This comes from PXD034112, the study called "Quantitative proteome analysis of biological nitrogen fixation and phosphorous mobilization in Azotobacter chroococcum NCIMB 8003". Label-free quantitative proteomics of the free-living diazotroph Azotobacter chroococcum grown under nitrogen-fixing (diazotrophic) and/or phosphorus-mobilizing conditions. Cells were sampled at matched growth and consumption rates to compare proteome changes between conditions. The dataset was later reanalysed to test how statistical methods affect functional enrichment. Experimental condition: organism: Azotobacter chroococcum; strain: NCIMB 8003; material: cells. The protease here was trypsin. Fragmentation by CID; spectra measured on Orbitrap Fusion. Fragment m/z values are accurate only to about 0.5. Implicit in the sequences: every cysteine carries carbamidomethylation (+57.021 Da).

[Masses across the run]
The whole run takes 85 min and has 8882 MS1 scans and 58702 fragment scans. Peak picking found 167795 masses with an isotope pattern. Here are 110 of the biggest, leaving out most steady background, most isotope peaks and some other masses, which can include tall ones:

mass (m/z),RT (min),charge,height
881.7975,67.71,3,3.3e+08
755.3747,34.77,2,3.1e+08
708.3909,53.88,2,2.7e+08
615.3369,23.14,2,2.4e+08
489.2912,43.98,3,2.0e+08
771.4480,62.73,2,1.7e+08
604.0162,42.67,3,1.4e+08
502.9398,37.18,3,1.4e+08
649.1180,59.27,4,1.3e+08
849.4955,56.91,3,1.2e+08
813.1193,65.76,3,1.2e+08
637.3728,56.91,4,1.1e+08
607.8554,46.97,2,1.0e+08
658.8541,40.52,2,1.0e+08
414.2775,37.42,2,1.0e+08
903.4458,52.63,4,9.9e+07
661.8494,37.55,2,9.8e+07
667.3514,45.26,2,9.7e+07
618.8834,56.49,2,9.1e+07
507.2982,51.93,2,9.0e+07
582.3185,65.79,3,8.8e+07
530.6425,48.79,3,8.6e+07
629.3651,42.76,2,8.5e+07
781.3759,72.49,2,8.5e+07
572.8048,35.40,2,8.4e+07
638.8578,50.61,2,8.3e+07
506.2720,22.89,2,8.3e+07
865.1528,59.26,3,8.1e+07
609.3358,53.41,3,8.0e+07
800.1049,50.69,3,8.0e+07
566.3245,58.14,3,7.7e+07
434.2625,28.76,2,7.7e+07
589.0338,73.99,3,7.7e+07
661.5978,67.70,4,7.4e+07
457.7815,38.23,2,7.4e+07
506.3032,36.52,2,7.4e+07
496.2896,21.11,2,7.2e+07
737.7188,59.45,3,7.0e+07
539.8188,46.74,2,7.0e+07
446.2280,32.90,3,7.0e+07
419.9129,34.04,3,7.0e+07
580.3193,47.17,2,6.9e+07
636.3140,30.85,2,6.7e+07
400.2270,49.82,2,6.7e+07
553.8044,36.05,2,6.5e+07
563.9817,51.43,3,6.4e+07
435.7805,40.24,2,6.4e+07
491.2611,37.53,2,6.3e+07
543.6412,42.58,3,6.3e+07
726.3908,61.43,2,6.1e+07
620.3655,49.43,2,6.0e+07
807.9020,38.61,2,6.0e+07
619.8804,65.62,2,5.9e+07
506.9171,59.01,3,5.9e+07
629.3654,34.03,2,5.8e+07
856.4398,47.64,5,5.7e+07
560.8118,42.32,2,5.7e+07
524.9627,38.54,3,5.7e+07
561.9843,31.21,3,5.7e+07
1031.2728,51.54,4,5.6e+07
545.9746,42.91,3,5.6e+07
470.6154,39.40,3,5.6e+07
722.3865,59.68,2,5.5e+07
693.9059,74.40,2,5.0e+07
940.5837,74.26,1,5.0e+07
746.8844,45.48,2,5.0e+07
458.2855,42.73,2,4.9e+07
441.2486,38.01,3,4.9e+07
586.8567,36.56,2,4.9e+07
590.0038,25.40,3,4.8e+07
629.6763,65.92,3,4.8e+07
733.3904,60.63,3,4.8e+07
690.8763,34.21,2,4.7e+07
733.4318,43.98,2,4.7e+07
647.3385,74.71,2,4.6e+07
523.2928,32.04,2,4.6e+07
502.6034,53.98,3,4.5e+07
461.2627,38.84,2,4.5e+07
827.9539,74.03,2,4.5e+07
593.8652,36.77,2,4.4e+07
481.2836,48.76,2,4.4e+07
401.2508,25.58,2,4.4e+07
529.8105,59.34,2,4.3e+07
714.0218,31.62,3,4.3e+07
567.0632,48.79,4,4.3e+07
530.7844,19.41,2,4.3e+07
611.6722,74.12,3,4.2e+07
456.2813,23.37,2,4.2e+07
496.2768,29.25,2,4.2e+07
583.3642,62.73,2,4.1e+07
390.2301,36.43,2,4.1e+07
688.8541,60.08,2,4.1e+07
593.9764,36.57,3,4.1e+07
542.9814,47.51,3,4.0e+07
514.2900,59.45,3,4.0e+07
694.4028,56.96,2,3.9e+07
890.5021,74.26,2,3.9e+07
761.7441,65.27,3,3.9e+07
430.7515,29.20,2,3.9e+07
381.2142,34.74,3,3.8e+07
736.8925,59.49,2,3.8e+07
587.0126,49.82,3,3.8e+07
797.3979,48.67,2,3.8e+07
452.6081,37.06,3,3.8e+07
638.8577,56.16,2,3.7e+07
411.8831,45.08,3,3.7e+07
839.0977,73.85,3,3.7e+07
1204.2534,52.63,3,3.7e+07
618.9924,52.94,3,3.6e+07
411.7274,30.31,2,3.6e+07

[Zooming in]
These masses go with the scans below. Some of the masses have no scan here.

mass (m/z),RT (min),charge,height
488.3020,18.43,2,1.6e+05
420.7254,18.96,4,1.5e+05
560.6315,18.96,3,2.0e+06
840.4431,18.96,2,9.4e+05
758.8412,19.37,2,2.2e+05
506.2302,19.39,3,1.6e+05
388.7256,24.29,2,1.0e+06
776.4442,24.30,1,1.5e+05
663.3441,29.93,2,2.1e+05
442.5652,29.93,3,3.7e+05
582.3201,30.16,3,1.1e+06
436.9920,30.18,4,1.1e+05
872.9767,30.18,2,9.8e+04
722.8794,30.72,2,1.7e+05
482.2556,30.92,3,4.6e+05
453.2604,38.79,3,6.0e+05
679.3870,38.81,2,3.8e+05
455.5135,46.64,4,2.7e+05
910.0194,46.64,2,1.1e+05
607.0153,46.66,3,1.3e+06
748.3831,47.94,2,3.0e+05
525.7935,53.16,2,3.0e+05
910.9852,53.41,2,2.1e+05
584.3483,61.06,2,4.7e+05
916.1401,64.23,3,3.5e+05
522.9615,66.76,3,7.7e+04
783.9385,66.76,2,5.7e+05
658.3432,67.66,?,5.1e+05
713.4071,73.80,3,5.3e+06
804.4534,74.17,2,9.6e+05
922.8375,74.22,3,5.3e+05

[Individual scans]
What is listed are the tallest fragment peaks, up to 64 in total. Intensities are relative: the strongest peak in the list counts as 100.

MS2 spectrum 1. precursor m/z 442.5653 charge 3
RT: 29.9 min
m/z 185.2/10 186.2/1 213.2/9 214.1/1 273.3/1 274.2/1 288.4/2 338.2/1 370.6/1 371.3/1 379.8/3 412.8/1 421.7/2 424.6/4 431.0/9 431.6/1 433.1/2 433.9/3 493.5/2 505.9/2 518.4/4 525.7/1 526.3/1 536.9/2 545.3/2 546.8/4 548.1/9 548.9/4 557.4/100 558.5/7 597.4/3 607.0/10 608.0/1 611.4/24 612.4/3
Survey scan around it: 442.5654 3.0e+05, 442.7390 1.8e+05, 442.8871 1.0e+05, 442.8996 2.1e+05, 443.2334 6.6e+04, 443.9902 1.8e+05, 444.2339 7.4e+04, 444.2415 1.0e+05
Best match: LVGAHTDSPCLR (prob. 0.99)
Annotation:
mz,ion
185.2,a2
213.2,b2
288.4,y2
431.0,b9-H2O^2
557.4,y10^2
607.0,y11^2

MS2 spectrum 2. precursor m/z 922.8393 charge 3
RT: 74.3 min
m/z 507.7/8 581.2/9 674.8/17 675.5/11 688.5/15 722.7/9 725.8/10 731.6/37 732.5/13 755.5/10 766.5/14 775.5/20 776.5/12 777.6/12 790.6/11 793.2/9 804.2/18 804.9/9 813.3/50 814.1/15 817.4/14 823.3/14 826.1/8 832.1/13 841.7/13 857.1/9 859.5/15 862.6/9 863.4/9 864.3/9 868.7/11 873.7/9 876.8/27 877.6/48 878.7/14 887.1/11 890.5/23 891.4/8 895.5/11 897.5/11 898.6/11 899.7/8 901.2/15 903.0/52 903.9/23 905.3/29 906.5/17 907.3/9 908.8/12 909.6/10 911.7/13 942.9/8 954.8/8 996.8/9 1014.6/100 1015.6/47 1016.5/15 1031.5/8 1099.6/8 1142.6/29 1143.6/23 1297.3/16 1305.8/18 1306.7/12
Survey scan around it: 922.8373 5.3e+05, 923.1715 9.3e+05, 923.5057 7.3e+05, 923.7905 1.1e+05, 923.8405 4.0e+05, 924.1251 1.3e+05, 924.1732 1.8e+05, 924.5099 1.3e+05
Best match: HLLQGPAAAATFLGLYQPAASLEEAAR (prob. 0.90)
Annotation:
mz,ion
688.5,y6
731.6,b15^2
775.5,y7
776.5,y7 13C
804.2,b16-H2O^2
813.3,b16^2
859.5,b9
954.8,y18^2
996.8,b20^2
1014.6,y10
1015.6,y10 13C
1142.6,y11
1143.6,y11 13C
1305.8,y12
1306.7,y12 13C

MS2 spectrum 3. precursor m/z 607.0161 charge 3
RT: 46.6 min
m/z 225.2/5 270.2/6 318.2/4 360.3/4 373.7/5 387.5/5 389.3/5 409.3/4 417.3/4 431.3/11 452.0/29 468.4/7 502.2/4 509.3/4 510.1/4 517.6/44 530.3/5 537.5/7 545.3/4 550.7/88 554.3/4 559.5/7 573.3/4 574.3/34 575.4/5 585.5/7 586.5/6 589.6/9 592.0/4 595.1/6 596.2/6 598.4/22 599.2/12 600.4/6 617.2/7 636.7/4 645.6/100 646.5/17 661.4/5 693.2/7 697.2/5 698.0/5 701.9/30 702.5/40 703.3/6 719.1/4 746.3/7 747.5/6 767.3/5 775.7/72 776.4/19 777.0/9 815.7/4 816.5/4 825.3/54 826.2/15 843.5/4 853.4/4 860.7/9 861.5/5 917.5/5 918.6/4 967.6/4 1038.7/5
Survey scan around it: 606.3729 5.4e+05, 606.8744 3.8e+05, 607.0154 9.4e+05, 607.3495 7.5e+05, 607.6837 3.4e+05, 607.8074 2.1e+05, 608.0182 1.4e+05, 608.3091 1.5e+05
Best match: VAVFLGSKDEVERITR (prob. 0.99)
Annotation:
mz,ion
270.2,b3
389.3,y3
417.3,b4
452.0,y7^2
509.3,y8^2
517.6,y13^3
530.3,b5
545.3,y4
550.7,y14^3
574.3,y15^3
645.6,y11^2
701.9,y12^2
775.7,y13^2
825.3,y14^2
860.7,y15^2
917.5,b9
918.6,b9 13C

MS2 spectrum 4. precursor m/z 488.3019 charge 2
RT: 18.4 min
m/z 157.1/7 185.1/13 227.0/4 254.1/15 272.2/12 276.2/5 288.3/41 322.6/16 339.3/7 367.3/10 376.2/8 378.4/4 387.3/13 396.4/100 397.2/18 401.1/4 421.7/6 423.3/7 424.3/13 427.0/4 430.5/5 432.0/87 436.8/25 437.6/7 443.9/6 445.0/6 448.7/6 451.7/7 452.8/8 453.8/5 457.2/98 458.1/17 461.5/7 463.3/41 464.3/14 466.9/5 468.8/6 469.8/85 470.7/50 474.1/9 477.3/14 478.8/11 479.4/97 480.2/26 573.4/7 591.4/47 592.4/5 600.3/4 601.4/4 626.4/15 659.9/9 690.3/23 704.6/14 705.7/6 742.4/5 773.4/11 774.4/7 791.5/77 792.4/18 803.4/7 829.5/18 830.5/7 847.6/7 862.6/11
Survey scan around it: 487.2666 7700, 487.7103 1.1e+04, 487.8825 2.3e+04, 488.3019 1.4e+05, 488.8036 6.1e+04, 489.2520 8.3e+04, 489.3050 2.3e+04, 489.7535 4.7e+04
Best match: IASIKSTQK (prob. 0.99)
Annotation:
mz,ion
157.1,a2
185.1,b2
254.1,b3-H2O
272.2,b3
367.3,b4-H2O
376.2,y3
396.4,y7^2
432.0,y8^2
463.3,y4
464.3,y4 13C
479.4,prec-H2O^2
573.4,y5-H2O
591.4,y5
592.4,y5 13C
600.3,b6
704.6,y6
705.7,y6 13C
773.4,y7-H2O
791.5,y7
792.4,y7 13C
829.5,b8
830.5,b8 13C
862.6,y8

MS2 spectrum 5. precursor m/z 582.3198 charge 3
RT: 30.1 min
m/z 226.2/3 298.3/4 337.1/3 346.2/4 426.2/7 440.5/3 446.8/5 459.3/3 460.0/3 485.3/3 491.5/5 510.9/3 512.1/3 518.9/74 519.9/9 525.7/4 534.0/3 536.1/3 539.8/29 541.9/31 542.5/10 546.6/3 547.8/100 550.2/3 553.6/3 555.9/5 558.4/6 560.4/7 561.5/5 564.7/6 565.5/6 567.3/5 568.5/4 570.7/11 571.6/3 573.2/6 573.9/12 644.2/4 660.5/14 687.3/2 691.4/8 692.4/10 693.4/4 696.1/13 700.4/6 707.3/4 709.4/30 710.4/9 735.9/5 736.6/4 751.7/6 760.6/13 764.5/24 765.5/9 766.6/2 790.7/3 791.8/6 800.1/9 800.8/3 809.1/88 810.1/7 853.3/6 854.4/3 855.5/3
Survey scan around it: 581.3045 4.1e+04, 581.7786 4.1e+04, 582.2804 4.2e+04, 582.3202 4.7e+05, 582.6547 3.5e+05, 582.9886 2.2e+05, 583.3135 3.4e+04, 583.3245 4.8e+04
Best match: KPEAPADSGKGFTLAQK (prob. 0.99)
Annotation:
mz,ion
226.2,b2
346.2,y3
426.2,b4
446.8,y8^2
459.3,y4
518.9,y10^2
539.8,y16^3
542.5,y5-H2O
560.4,y5
660.5,y13^2
691.4,b7-H2O or b14-H2O^2
692.4,b7-NH3
693.4,b7-NH3 13C
696.1,y14^2
707.3,y6
709.4,b7
710.4,b7 13C
760.6,y15^2
764.5,y7
765.5,y7 13C
800.1,b16^2 or y16-H2O^2
809.1,y16^2
853.3,b9
854.4,b9 13C

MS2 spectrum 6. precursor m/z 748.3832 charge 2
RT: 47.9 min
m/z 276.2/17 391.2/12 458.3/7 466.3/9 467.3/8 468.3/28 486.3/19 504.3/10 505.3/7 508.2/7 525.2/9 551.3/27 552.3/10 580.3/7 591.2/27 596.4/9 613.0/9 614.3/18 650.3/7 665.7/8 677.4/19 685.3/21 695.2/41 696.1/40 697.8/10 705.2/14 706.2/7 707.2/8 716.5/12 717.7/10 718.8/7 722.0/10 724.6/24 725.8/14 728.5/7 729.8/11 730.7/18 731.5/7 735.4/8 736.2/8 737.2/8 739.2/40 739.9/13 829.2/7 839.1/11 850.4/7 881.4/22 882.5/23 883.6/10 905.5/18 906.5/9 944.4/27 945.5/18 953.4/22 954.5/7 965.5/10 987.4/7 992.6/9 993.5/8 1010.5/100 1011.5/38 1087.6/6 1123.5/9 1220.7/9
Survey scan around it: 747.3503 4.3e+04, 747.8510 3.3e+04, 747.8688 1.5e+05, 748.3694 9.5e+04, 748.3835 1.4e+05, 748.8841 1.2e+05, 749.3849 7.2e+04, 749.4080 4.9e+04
Best match: AAETLGAQYSLDTR (prob. 0.99)
Annotation:
mz,ion
276.2,y2
391.2,y3
458.3,a5
468.3,b5-H2O
486.3,b5
504.3,y4
525.2,b6-H2O
591.2,y5
613.0,y11^2
614.3,b7
677.4,y12^2
739.2,prec-H2O^2
882.5,y7
883.6,y7 13C
905.5,b9
906.5,b9 13C
953.4,y8
954.5,y8 13C
1010.5,y9
1011.5,y9 13C
1087.6,b11-H2O
1123.5,y10
1220.7,b12

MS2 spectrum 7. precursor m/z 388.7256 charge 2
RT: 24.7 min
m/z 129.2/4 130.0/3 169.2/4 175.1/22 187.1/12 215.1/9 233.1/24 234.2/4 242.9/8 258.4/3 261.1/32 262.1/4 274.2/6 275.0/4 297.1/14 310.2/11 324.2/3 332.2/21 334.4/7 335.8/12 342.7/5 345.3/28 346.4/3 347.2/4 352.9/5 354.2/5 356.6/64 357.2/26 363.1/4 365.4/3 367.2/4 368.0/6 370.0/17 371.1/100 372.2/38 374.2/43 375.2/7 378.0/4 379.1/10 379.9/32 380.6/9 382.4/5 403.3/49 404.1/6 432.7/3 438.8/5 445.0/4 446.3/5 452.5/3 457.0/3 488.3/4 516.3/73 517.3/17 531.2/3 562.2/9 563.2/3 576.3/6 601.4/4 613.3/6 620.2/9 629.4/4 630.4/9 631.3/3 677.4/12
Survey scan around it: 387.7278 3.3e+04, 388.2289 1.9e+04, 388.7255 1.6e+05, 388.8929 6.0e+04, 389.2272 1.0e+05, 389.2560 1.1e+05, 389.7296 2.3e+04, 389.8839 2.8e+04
Best match: M[Oxidation]LIAANK (prob. 0.99)
Annotation:
mz,ion
129.2,y1-H2O
233.1,a2
261.1,b2 or y2
332.2,y3
357.2,b3-NH3
374.2,b3
375.2,b3 13C
379.9,prec-H2O^2
403.3,y4
404.1,y4 13C
488.3,a5
516.3,y5
517.3,y5 13C
613.3,b6-NH3
629.4,y6
630.4,b6
631.3,b6 13C

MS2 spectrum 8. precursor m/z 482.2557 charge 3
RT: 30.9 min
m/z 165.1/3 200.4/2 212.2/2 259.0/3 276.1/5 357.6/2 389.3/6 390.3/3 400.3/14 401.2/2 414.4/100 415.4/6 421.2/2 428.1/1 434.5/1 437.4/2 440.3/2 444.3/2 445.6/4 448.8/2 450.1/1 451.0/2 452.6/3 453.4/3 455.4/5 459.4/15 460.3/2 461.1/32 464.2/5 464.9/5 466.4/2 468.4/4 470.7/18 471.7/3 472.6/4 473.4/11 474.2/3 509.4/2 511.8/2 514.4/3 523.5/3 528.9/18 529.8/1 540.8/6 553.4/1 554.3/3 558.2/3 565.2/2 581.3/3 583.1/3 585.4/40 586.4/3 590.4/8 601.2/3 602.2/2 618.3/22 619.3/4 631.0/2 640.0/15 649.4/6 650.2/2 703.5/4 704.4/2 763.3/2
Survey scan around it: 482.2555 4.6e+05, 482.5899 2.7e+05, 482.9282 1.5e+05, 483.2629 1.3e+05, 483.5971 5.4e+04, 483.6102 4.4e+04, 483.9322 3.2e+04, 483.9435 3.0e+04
Best match: M[Oxidation]QLNDLRSAPGAR (prob. 0.99)
Annotation:
mz,ion
276.1,b2
389.3,b3
400.3,y4
401.2,y4 13C
414.4,y8^2
444.3,b7^2
528.9,y10^2
558.2,y6
585.4,y11^2
590.4,a5
601.2,b5-NH3
602.2,b5-NH3 13C
618.3,b5
619.3,b5 13C
649.4,y12^2

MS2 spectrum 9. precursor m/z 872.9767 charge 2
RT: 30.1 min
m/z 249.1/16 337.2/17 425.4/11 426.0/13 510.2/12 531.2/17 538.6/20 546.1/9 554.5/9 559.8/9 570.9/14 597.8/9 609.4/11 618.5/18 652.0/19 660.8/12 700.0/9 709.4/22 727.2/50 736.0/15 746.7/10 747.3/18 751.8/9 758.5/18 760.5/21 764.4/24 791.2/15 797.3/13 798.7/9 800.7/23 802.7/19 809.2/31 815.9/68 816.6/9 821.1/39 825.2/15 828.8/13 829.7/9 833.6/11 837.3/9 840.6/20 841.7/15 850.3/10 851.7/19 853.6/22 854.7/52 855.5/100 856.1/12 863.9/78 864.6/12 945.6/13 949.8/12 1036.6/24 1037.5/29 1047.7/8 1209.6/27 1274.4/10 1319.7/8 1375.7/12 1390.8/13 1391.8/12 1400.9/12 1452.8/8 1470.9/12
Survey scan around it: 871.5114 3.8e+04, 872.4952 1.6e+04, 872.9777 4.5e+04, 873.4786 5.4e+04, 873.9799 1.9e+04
Same neutral mass as scan 5, in a different charge state and at about the same time. Recurring here: scan 5's b4, b7, b9, y7, y15^2 and y16^2.
Best match: KPEAPADSGKGFTLAQK (prob. 0.99)
Annotation:
mz,ion
337.2,b3-H2O
426.0,b4
709.4,b7
760.5,y15^2
764.4,y7
809.2,y16^2
853.6,b9
863.9,prec-H2O^2
949.8,y9
1036.6,y10
1319.7,y13
1390.8,y14
1391.8,y14 13C
1452.8,b15-H2O
1470.9,b15

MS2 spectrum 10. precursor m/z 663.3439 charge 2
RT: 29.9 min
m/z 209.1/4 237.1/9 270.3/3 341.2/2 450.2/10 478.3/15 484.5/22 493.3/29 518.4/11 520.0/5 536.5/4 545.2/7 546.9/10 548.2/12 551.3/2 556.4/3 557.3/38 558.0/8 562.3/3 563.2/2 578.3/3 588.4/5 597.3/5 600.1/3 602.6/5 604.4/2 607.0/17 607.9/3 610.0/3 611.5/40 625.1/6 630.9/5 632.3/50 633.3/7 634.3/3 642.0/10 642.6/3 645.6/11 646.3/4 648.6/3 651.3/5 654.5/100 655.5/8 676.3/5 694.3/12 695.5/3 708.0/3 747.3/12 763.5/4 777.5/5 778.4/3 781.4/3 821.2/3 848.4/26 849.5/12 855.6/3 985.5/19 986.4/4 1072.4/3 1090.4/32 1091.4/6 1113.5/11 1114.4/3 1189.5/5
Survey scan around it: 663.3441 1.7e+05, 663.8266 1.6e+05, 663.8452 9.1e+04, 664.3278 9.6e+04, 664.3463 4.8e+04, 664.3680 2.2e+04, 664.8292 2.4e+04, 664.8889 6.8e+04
Best match: LVGAHTDSPCLR (prob. 0.99)
Annotation:
mz,ion
341.2,b4
450.2,a5
478.3,b5
493.3,y8^2
545.2,y4
557.3,y10^2
607.0,y11^2
632.3,y5
633.3,y5 13C
654.5,prec-H2O^2
676.3,b7-H2O
694.3,b7
695.5,b7 13C
747.3,y6
781.4,b8
848.4,y7
849.5,y7 13C
985.5,y8
986.4,y8 13C
1113.5,y10
1114.4,y10 13C

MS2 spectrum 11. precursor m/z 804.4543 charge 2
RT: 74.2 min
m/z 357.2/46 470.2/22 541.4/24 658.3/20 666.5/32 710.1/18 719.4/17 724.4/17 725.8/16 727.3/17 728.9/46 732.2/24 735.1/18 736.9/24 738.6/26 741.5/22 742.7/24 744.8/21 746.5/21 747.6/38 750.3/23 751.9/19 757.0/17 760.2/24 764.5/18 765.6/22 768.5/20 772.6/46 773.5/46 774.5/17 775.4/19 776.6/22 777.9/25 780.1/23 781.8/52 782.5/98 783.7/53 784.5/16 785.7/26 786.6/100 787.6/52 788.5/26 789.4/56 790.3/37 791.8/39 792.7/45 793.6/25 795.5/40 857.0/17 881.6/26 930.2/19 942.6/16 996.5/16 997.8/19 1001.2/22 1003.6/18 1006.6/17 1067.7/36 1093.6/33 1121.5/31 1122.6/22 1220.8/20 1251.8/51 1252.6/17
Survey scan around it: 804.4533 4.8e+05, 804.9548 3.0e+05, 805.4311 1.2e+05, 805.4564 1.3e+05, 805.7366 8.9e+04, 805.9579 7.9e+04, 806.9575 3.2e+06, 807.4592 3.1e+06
Best match: AQNAGVSVNTPVLPQL (prob. 0.35)
Annotation:
mz,ion
357.2,y3
470.2,y4
541.4,b6
666.5,y6
795.5,prec-H2O^2
881.6,y8
942.6,b10
1067.7,y10
1251.8,b13
1252.6,b13 13C

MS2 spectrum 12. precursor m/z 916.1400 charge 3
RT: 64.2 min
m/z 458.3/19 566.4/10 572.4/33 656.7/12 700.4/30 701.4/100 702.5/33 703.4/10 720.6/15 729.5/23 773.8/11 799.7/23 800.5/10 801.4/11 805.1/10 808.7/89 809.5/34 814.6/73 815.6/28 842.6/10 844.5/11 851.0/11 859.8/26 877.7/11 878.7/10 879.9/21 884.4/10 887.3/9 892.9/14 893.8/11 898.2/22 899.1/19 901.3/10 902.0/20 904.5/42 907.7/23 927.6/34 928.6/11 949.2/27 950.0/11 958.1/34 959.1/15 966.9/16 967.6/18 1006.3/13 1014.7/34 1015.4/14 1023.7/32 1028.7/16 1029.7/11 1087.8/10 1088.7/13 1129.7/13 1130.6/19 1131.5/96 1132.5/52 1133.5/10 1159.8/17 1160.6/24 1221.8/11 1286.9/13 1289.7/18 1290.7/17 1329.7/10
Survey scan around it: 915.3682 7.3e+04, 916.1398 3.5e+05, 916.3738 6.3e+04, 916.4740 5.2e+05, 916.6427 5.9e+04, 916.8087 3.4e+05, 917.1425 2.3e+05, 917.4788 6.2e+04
Best match: RGSLSLDDEGTPTQCTTLIENGILR (prob. 0.99)
Annotation:
mz,ion
458.3,y4
566.4,b11^2
572.4,y5
701.4,y6
702.5,y6 13C
720.6,b14-H2O^2
729.5,b7
808.7,y14^2
814.6,y7
815.6,y7 13C
844.5,b8
927.6,y8
928.6,y8 13C
958.1,b18-H2O^2
966.9,b18^2
1014.7,b19-H2O^2
1023.7,b19^2
1028.7,y9
1029.7,y9 13C
1129.7,y10
1131.5,b11
1132.5,b11 13C
1286.9,b24^2 or y24-H2O^2
1289.7,y11
1290.7,y11 13C
1329.7,b13

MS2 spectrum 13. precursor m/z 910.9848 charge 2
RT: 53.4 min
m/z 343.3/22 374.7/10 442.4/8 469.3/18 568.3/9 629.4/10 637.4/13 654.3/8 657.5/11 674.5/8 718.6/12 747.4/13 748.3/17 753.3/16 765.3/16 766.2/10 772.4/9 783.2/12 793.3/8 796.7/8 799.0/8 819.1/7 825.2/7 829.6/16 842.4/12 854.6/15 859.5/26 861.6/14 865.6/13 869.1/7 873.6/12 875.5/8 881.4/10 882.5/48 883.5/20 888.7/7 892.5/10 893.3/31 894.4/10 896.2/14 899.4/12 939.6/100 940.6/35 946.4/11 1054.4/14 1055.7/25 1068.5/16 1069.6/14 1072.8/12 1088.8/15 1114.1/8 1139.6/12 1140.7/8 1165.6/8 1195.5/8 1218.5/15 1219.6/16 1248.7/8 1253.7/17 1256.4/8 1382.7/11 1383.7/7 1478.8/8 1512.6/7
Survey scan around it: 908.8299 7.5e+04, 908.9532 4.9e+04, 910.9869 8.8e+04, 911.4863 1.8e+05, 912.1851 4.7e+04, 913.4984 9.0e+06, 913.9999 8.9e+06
Best match: VPLEENAEPGEITVPAR (prob. 0.99)
Annotation:
mz,ion
343.3,y3
442.4,y4
568.3,b5
654.3,a6
753.3,b7
842.4,y8
861.6,y16^2
882.5,b8
883.5,b8 13C
939.6,y9
940.6,y9 13C
1068.5,y10
1069.6,y10 13C
1139.6,y11
1140.7,y11 13C
1165.6,b11
1253.7,y12
1382.7,y13
1383.7,y13 13C
1478.8,b14

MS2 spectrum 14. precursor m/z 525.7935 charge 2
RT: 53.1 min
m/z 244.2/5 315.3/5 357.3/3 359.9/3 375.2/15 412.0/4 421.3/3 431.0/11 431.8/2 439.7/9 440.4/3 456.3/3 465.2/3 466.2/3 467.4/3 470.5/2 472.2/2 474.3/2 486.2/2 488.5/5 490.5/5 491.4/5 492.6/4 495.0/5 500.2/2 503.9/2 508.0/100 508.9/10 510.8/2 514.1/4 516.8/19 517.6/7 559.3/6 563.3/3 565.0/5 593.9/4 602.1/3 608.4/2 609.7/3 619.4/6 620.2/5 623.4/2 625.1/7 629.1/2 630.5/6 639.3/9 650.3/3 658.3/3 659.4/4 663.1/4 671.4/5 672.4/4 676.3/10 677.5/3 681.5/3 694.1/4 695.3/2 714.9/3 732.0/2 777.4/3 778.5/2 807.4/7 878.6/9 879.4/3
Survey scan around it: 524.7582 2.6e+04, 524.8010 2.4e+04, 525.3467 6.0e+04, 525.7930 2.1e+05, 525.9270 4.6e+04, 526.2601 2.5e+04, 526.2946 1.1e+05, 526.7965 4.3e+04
Best match: ATTFAAIMPK (prob. 0.99)
Annotation:
mz,ion
244.2,y2
375.2,y3
421.3,b4
431.0,y8-H2O^2
439.7,y8^2
474.3,b5-H2O
488.5,y4
516.8,prec-H2O^2
559.3,y5
563.3,b6
630.5,y6
676.3,b7
677.5,b7 13C
777.4,y7
778.5,y7 13C
807.4,b8
878.6,y8
879.4,y8 13C

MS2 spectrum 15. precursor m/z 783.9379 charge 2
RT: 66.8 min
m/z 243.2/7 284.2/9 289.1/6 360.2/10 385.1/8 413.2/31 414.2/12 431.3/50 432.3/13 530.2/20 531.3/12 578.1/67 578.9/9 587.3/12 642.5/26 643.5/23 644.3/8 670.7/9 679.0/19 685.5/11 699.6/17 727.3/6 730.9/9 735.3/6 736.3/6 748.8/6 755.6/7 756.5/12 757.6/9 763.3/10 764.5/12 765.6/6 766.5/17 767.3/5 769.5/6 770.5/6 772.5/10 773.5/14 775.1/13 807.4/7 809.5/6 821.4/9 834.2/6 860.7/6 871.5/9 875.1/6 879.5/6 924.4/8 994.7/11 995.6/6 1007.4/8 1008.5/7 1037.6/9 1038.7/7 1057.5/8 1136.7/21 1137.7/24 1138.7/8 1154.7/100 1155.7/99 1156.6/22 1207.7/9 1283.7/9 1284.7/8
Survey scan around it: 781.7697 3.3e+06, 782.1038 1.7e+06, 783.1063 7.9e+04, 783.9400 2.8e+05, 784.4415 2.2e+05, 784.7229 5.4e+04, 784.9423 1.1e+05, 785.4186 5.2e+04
Best match: GLIEPGEDILVAANR (prob. 0.99)
Annotation:
mz,ion
284.2,b3
289.1,y2
360.2,y3
385.1,a4
413.2,b4 or y4-H2O
431.3,y4
432.3,y4 13C
530.2,y5
578.1,y11^2
642.5,y12^2
755.6,y14^2
756.5,y7
775.1,prec-H2O^2
871.5,y8
1037.6,b10
1038.7,b10 13C
1136.7,b11
1137.7,y11-NH3
1138.7,y11-NH3 13C
1154.7,y11
1207.7,b12
1283.7,y12
1284.7,y12 13C

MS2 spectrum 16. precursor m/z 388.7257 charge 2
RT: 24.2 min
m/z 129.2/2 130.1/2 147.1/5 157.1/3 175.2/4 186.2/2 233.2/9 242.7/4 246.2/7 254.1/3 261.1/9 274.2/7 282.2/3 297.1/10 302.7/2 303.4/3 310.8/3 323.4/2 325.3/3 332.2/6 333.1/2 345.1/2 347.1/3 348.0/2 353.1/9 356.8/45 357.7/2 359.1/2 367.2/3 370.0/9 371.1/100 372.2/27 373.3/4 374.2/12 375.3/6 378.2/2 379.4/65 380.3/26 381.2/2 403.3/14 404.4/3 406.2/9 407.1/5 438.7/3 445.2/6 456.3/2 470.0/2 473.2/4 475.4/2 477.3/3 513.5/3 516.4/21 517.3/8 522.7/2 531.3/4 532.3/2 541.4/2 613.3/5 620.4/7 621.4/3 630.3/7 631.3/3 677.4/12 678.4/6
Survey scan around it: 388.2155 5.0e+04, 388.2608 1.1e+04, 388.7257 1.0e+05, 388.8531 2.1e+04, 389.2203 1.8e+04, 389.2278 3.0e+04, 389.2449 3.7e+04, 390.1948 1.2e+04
Same precursor as scan 7. Shared peaks include that scan's b3, b6, y3 and y4.
Best match: M[Oxidation]LIAANK (prob. 0.99)
Annotation:
mz,ion
130.1,y1-NH3
147.1,y1
233.2,a2
261.1,y2 or b2
332.2,y3
374.2,b3
379.4,prec-H2O^2
403.3,y4
404.4,y4 13C
445.2,b4
516.4,y5 or b5
613.3,b6-NH3
630.3,b6
631.3,b6 13C

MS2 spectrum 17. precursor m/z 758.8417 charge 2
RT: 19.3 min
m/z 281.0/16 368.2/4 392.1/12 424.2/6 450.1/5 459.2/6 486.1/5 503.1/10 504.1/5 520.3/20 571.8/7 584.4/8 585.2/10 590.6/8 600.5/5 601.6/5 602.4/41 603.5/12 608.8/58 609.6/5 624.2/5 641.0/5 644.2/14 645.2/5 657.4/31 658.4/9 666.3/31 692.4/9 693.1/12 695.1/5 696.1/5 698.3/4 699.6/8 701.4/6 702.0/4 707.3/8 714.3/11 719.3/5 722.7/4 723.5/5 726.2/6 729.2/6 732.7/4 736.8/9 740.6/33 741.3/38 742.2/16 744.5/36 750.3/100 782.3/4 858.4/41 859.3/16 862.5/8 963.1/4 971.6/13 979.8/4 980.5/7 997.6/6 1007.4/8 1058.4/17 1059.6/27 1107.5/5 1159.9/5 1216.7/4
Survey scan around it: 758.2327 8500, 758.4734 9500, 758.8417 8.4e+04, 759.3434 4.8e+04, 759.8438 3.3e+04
Best match: NADGTSLNSHQGCR (prob. 0.99)
Annotation:
mz,ion
392.1,y3
459.2,b5
503.1,y4-NH3
520.3,y4
608.8,y11^2
657.4,y5
658.4,y5 13C
666.3,y12^2
693.1,y13-H2O^2
702.0,y13^2
744.5,y6
750.3,prec-H2O^2
858.4,y7
859.3,y7 13C
971.6,y8
980.5,b10-NH3
997.6,b10
1058.4,y9
1107.5,b11-H2O
1216.7,y11

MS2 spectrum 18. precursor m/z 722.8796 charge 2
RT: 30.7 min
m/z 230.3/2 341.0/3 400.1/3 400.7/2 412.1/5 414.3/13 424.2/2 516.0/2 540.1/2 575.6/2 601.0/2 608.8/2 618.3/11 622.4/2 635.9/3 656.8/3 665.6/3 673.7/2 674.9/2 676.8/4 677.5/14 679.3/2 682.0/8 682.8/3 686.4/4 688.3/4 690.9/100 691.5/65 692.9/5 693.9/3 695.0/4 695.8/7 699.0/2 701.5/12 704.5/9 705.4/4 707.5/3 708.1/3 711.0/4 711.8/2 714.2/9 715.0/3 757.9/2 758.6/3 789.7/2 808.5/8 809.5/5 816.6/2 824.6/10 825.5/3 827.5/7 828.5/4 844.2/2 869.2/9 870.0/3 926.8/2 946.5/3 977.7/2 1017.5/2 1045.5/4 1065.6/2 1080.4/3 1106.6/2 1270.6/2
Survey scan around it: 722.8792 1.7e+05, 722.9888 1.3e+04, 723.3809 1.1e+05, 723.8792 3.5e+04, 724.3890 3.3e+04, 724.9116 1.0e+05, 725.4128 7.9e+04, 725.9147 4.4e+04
Same neutral mass as scan 8, in a different charge state and at about the same time. Shared peaks include that scan's b5, y4 and y8^2.
Best match: M[Oxidation]QLNDLRSAPGAR (prob. 0.90)
Annotation:
mz,ion
400.1,y4
414.3,y8^2
618.3,b5
827.5,y8
828.5,y8 13C
869.2,b7-H2O
870.0,b7-H2O 13C
946.5,a8
1017.5,a9
1045.5,b9
1270.6,b12

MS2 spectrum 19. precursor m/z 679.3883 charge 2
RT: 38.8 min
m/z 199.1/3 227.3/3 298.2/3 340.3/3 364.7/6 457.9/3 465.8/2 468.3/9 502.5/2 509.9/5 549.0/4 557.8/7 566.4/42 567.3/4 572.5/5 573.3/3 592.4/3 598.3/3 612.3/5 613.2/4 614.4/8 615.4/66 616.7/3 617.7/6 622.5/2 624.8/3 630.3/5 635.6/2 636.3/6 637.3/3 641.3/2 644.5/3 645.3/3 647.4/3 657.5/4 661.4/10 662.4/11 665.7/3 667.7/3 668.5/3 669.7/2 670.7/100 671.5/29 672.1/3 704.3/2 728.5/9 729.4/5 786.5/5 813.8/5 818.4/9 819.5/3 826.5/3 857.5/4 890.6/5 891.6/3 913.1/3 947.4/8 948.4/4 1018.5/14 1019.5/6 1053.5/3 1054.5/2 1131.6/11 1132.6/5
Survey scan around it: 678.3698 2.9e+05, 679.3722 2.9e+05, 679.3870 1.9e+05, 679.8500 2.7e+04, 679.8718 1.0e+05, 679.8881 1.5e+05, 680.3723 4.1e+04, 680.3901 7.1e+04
Best match: LIIAENHVYGTK (prob. 0.99)
Annotation:
mz,ion
227.3,b2
340.3,b3
468.3,y4
509.9,y9^2
566.4,y10^2
567.3,y5
636.3,b6-H2O
670.7,prec-H2O^2
704.3,y6
818.4,y7
819.5,y7 13C
890.6,b8
891.6,b8 13C
947.4,y8
948.4,y8 13C
1018.5,y9
1019.5,y9 13C
1053.5,b9
1054.5,b9 13C
1131.6,y10
1132.6,y10 13C

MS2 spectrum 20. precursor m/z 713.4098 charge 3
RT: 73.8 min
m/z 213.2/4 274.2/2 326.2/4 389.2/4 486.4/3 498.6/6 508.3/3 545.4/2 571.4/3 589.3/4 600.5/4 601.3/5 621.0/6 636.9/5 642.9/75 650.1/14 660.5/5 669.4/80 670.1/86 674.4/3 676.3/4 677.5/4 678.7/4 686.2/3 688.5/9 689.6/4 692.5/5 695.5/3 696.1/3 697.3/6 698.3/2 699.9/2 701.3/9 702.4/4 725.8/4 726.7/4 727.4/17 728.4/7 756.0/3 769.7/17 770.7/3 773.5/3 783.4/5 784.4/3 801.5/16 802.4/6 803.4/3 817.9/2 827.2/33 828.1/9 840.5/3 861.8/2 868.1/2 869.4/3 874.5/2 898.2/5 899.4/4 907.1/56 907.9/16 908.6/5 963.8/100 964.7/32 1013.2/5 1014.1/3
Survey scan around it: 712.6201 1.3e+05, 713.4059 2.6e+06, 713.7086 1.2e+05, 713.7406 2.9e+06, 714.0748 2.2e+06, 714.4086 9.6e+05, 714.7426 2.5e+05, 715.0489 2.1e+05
Best match: IVICDSLPPFRLPAELAAR (prob. 0.99)
Annotation:
mz,ion
213.2,b2
326.2,b3
486.4,b4
601.3,b5
621.0,y11^2
642.9,y17^3
650.1,b11^2
669.4,y12^2
688.5,b6
689.6,b6 13C
727.4,y7
728.4,y7 13C
769.7,y14^2
783.4,b7-H2O
801.5,b7
802.4,b7 13C
827.2,y15^2
840.5,y8
907.1,y16^2
963.8,y17^2
1013.2,y18^2

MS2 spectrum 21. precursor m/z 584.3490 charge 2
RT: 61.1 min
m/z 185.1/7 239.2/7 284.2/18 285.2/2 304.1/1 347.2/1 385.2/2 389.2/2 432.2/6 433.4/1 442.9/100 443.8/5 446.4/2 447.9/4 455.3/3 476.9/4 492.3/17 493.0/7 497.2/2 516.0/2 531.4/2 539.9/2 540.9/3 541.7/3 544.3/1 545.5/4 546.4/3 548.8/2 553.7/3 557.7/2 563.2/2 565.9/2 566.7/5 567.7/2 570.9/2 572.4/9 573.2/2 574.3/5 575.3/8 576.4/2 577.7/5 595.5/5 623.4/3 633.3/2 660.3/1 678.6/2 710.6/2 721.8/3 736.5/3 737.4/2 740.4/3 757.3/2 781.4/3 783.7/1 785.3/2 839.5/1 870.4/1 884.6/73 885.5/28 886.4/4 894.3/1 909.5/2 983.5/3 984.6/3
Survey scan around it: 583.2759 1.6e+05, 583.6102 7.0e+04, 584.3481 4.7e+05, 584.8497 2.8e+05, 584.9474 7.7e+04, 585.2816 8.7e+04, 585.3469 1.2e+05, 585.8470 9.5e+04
Best match: ALVPELLQER (prob. 0.90)
Annotation:
mz,ion
185.1,b2
284.2,b3
304.1,y2
432.2,y3
433.4,y3 13C
442.9,y7^2
492.3,b5-H2O or y8^2
575.3,prec-H2O^2
623.4,b6
736.5,b7
884.6,y7
885.5,y7 13C
983.5,y8

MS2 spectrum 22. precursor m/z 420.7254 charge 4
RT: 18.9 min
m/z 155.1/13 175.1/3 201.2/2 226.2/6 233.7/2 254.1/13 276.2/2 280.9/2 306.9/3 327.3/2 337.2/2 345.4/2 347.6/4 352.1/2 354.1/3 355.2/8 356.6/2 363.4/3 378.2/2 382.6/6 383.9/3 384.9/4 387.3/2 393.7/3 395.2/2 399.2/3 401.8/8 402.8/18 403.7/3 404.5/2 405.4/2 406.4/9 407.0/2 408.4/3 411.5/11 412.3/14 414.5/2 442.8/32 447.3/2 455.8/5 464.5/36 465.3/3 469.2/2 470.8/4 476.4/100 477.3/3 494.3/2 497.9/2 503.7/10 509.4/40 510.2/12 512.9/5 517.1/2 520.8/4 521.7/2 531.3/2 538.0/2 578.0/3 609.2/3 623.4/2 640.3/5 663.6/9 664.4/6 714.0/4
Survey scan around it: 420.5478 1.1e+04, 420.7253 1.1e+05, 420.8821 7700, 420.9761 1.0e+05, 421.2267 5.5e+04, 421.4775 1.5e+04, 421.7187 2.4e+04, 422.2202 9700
Best match: GPVTGNNISHANNKTR (prob. 0.99)
Annotation:
mz,ion
155.1,b2
175.1,y1
226.2,a3
254.1,b3
355.2,b4
442.8,y12^3
464.5,y8^2
476.4,y13^3
509.4,y14^3
520.8,y9^2
640.3,b7
663.6,y12^2
714.0,y13^2

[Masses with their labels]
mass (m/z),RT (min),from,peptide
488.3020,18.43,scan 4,IASIKSTQK
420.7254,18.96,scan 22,GPVTGNNISHANNKTR
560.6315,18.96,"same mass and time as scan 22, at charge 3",GPVTGNNISHANNKTR
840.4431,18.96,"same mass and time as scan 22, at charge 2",GPVTGNNISHANNKTR
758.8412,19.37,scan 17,NADGTSLNSHQGCR
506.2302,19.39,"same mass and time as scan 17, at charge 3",NADGTSLNSHQGCR
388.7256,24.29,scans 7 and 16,M[Oxidation]LIAANK
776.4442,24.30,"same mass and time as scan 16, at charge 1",M[Oxidation]LIAANK
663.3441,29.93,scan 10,LVGAHTDSPCLR
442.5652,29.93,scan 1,LVGAHTDSPCLR
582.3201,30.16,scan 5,KPEAPADSGKGFTLAQK
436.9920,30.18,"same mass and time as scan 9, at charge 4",KPEAPADSGKGFTLAQK
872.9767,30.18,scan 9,KPEAPADSGKGFTLAQK
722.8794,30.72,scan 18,M[Oxidation]QLNDLRSAPGAR
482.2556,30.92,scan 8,M[Oxidation]QLNDLRSAPGAR
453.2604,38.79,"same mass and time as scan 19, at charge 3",LIIAENHVYGTK
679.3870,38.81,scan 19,LIIAENHVYGTK
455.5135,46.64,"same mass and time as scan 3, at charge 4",VAVFLGSKDEVERITR
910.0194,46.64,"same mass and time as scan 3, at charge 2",VAVFLGSKDEVERITR
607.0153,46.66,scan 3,VAVFLGSKDEVERITR
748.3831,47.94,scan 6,AAETLGAQYSLDTR
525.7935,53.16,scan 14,ATTFAAIMPK
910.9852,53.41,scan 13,VPLEENAEPGEITVPAR
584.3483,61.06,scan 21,ALVPELLQER
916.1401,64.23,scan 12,RGSLSLDDEGTPTQCTTLIENGILR
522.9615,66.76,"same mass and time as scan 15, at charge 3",GLIEPGEDILVAANR
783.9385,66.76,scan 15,GLIEPGEDILVAANR
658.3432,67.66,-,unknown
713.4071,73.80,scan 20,IVICDSLPPFRLPAELAAR
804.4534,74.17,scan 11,AQNAGVSVNTPVLPQL (only a guess)
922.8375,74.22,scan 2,HLLQGPAAAATFLGLYQPAASLEEAAR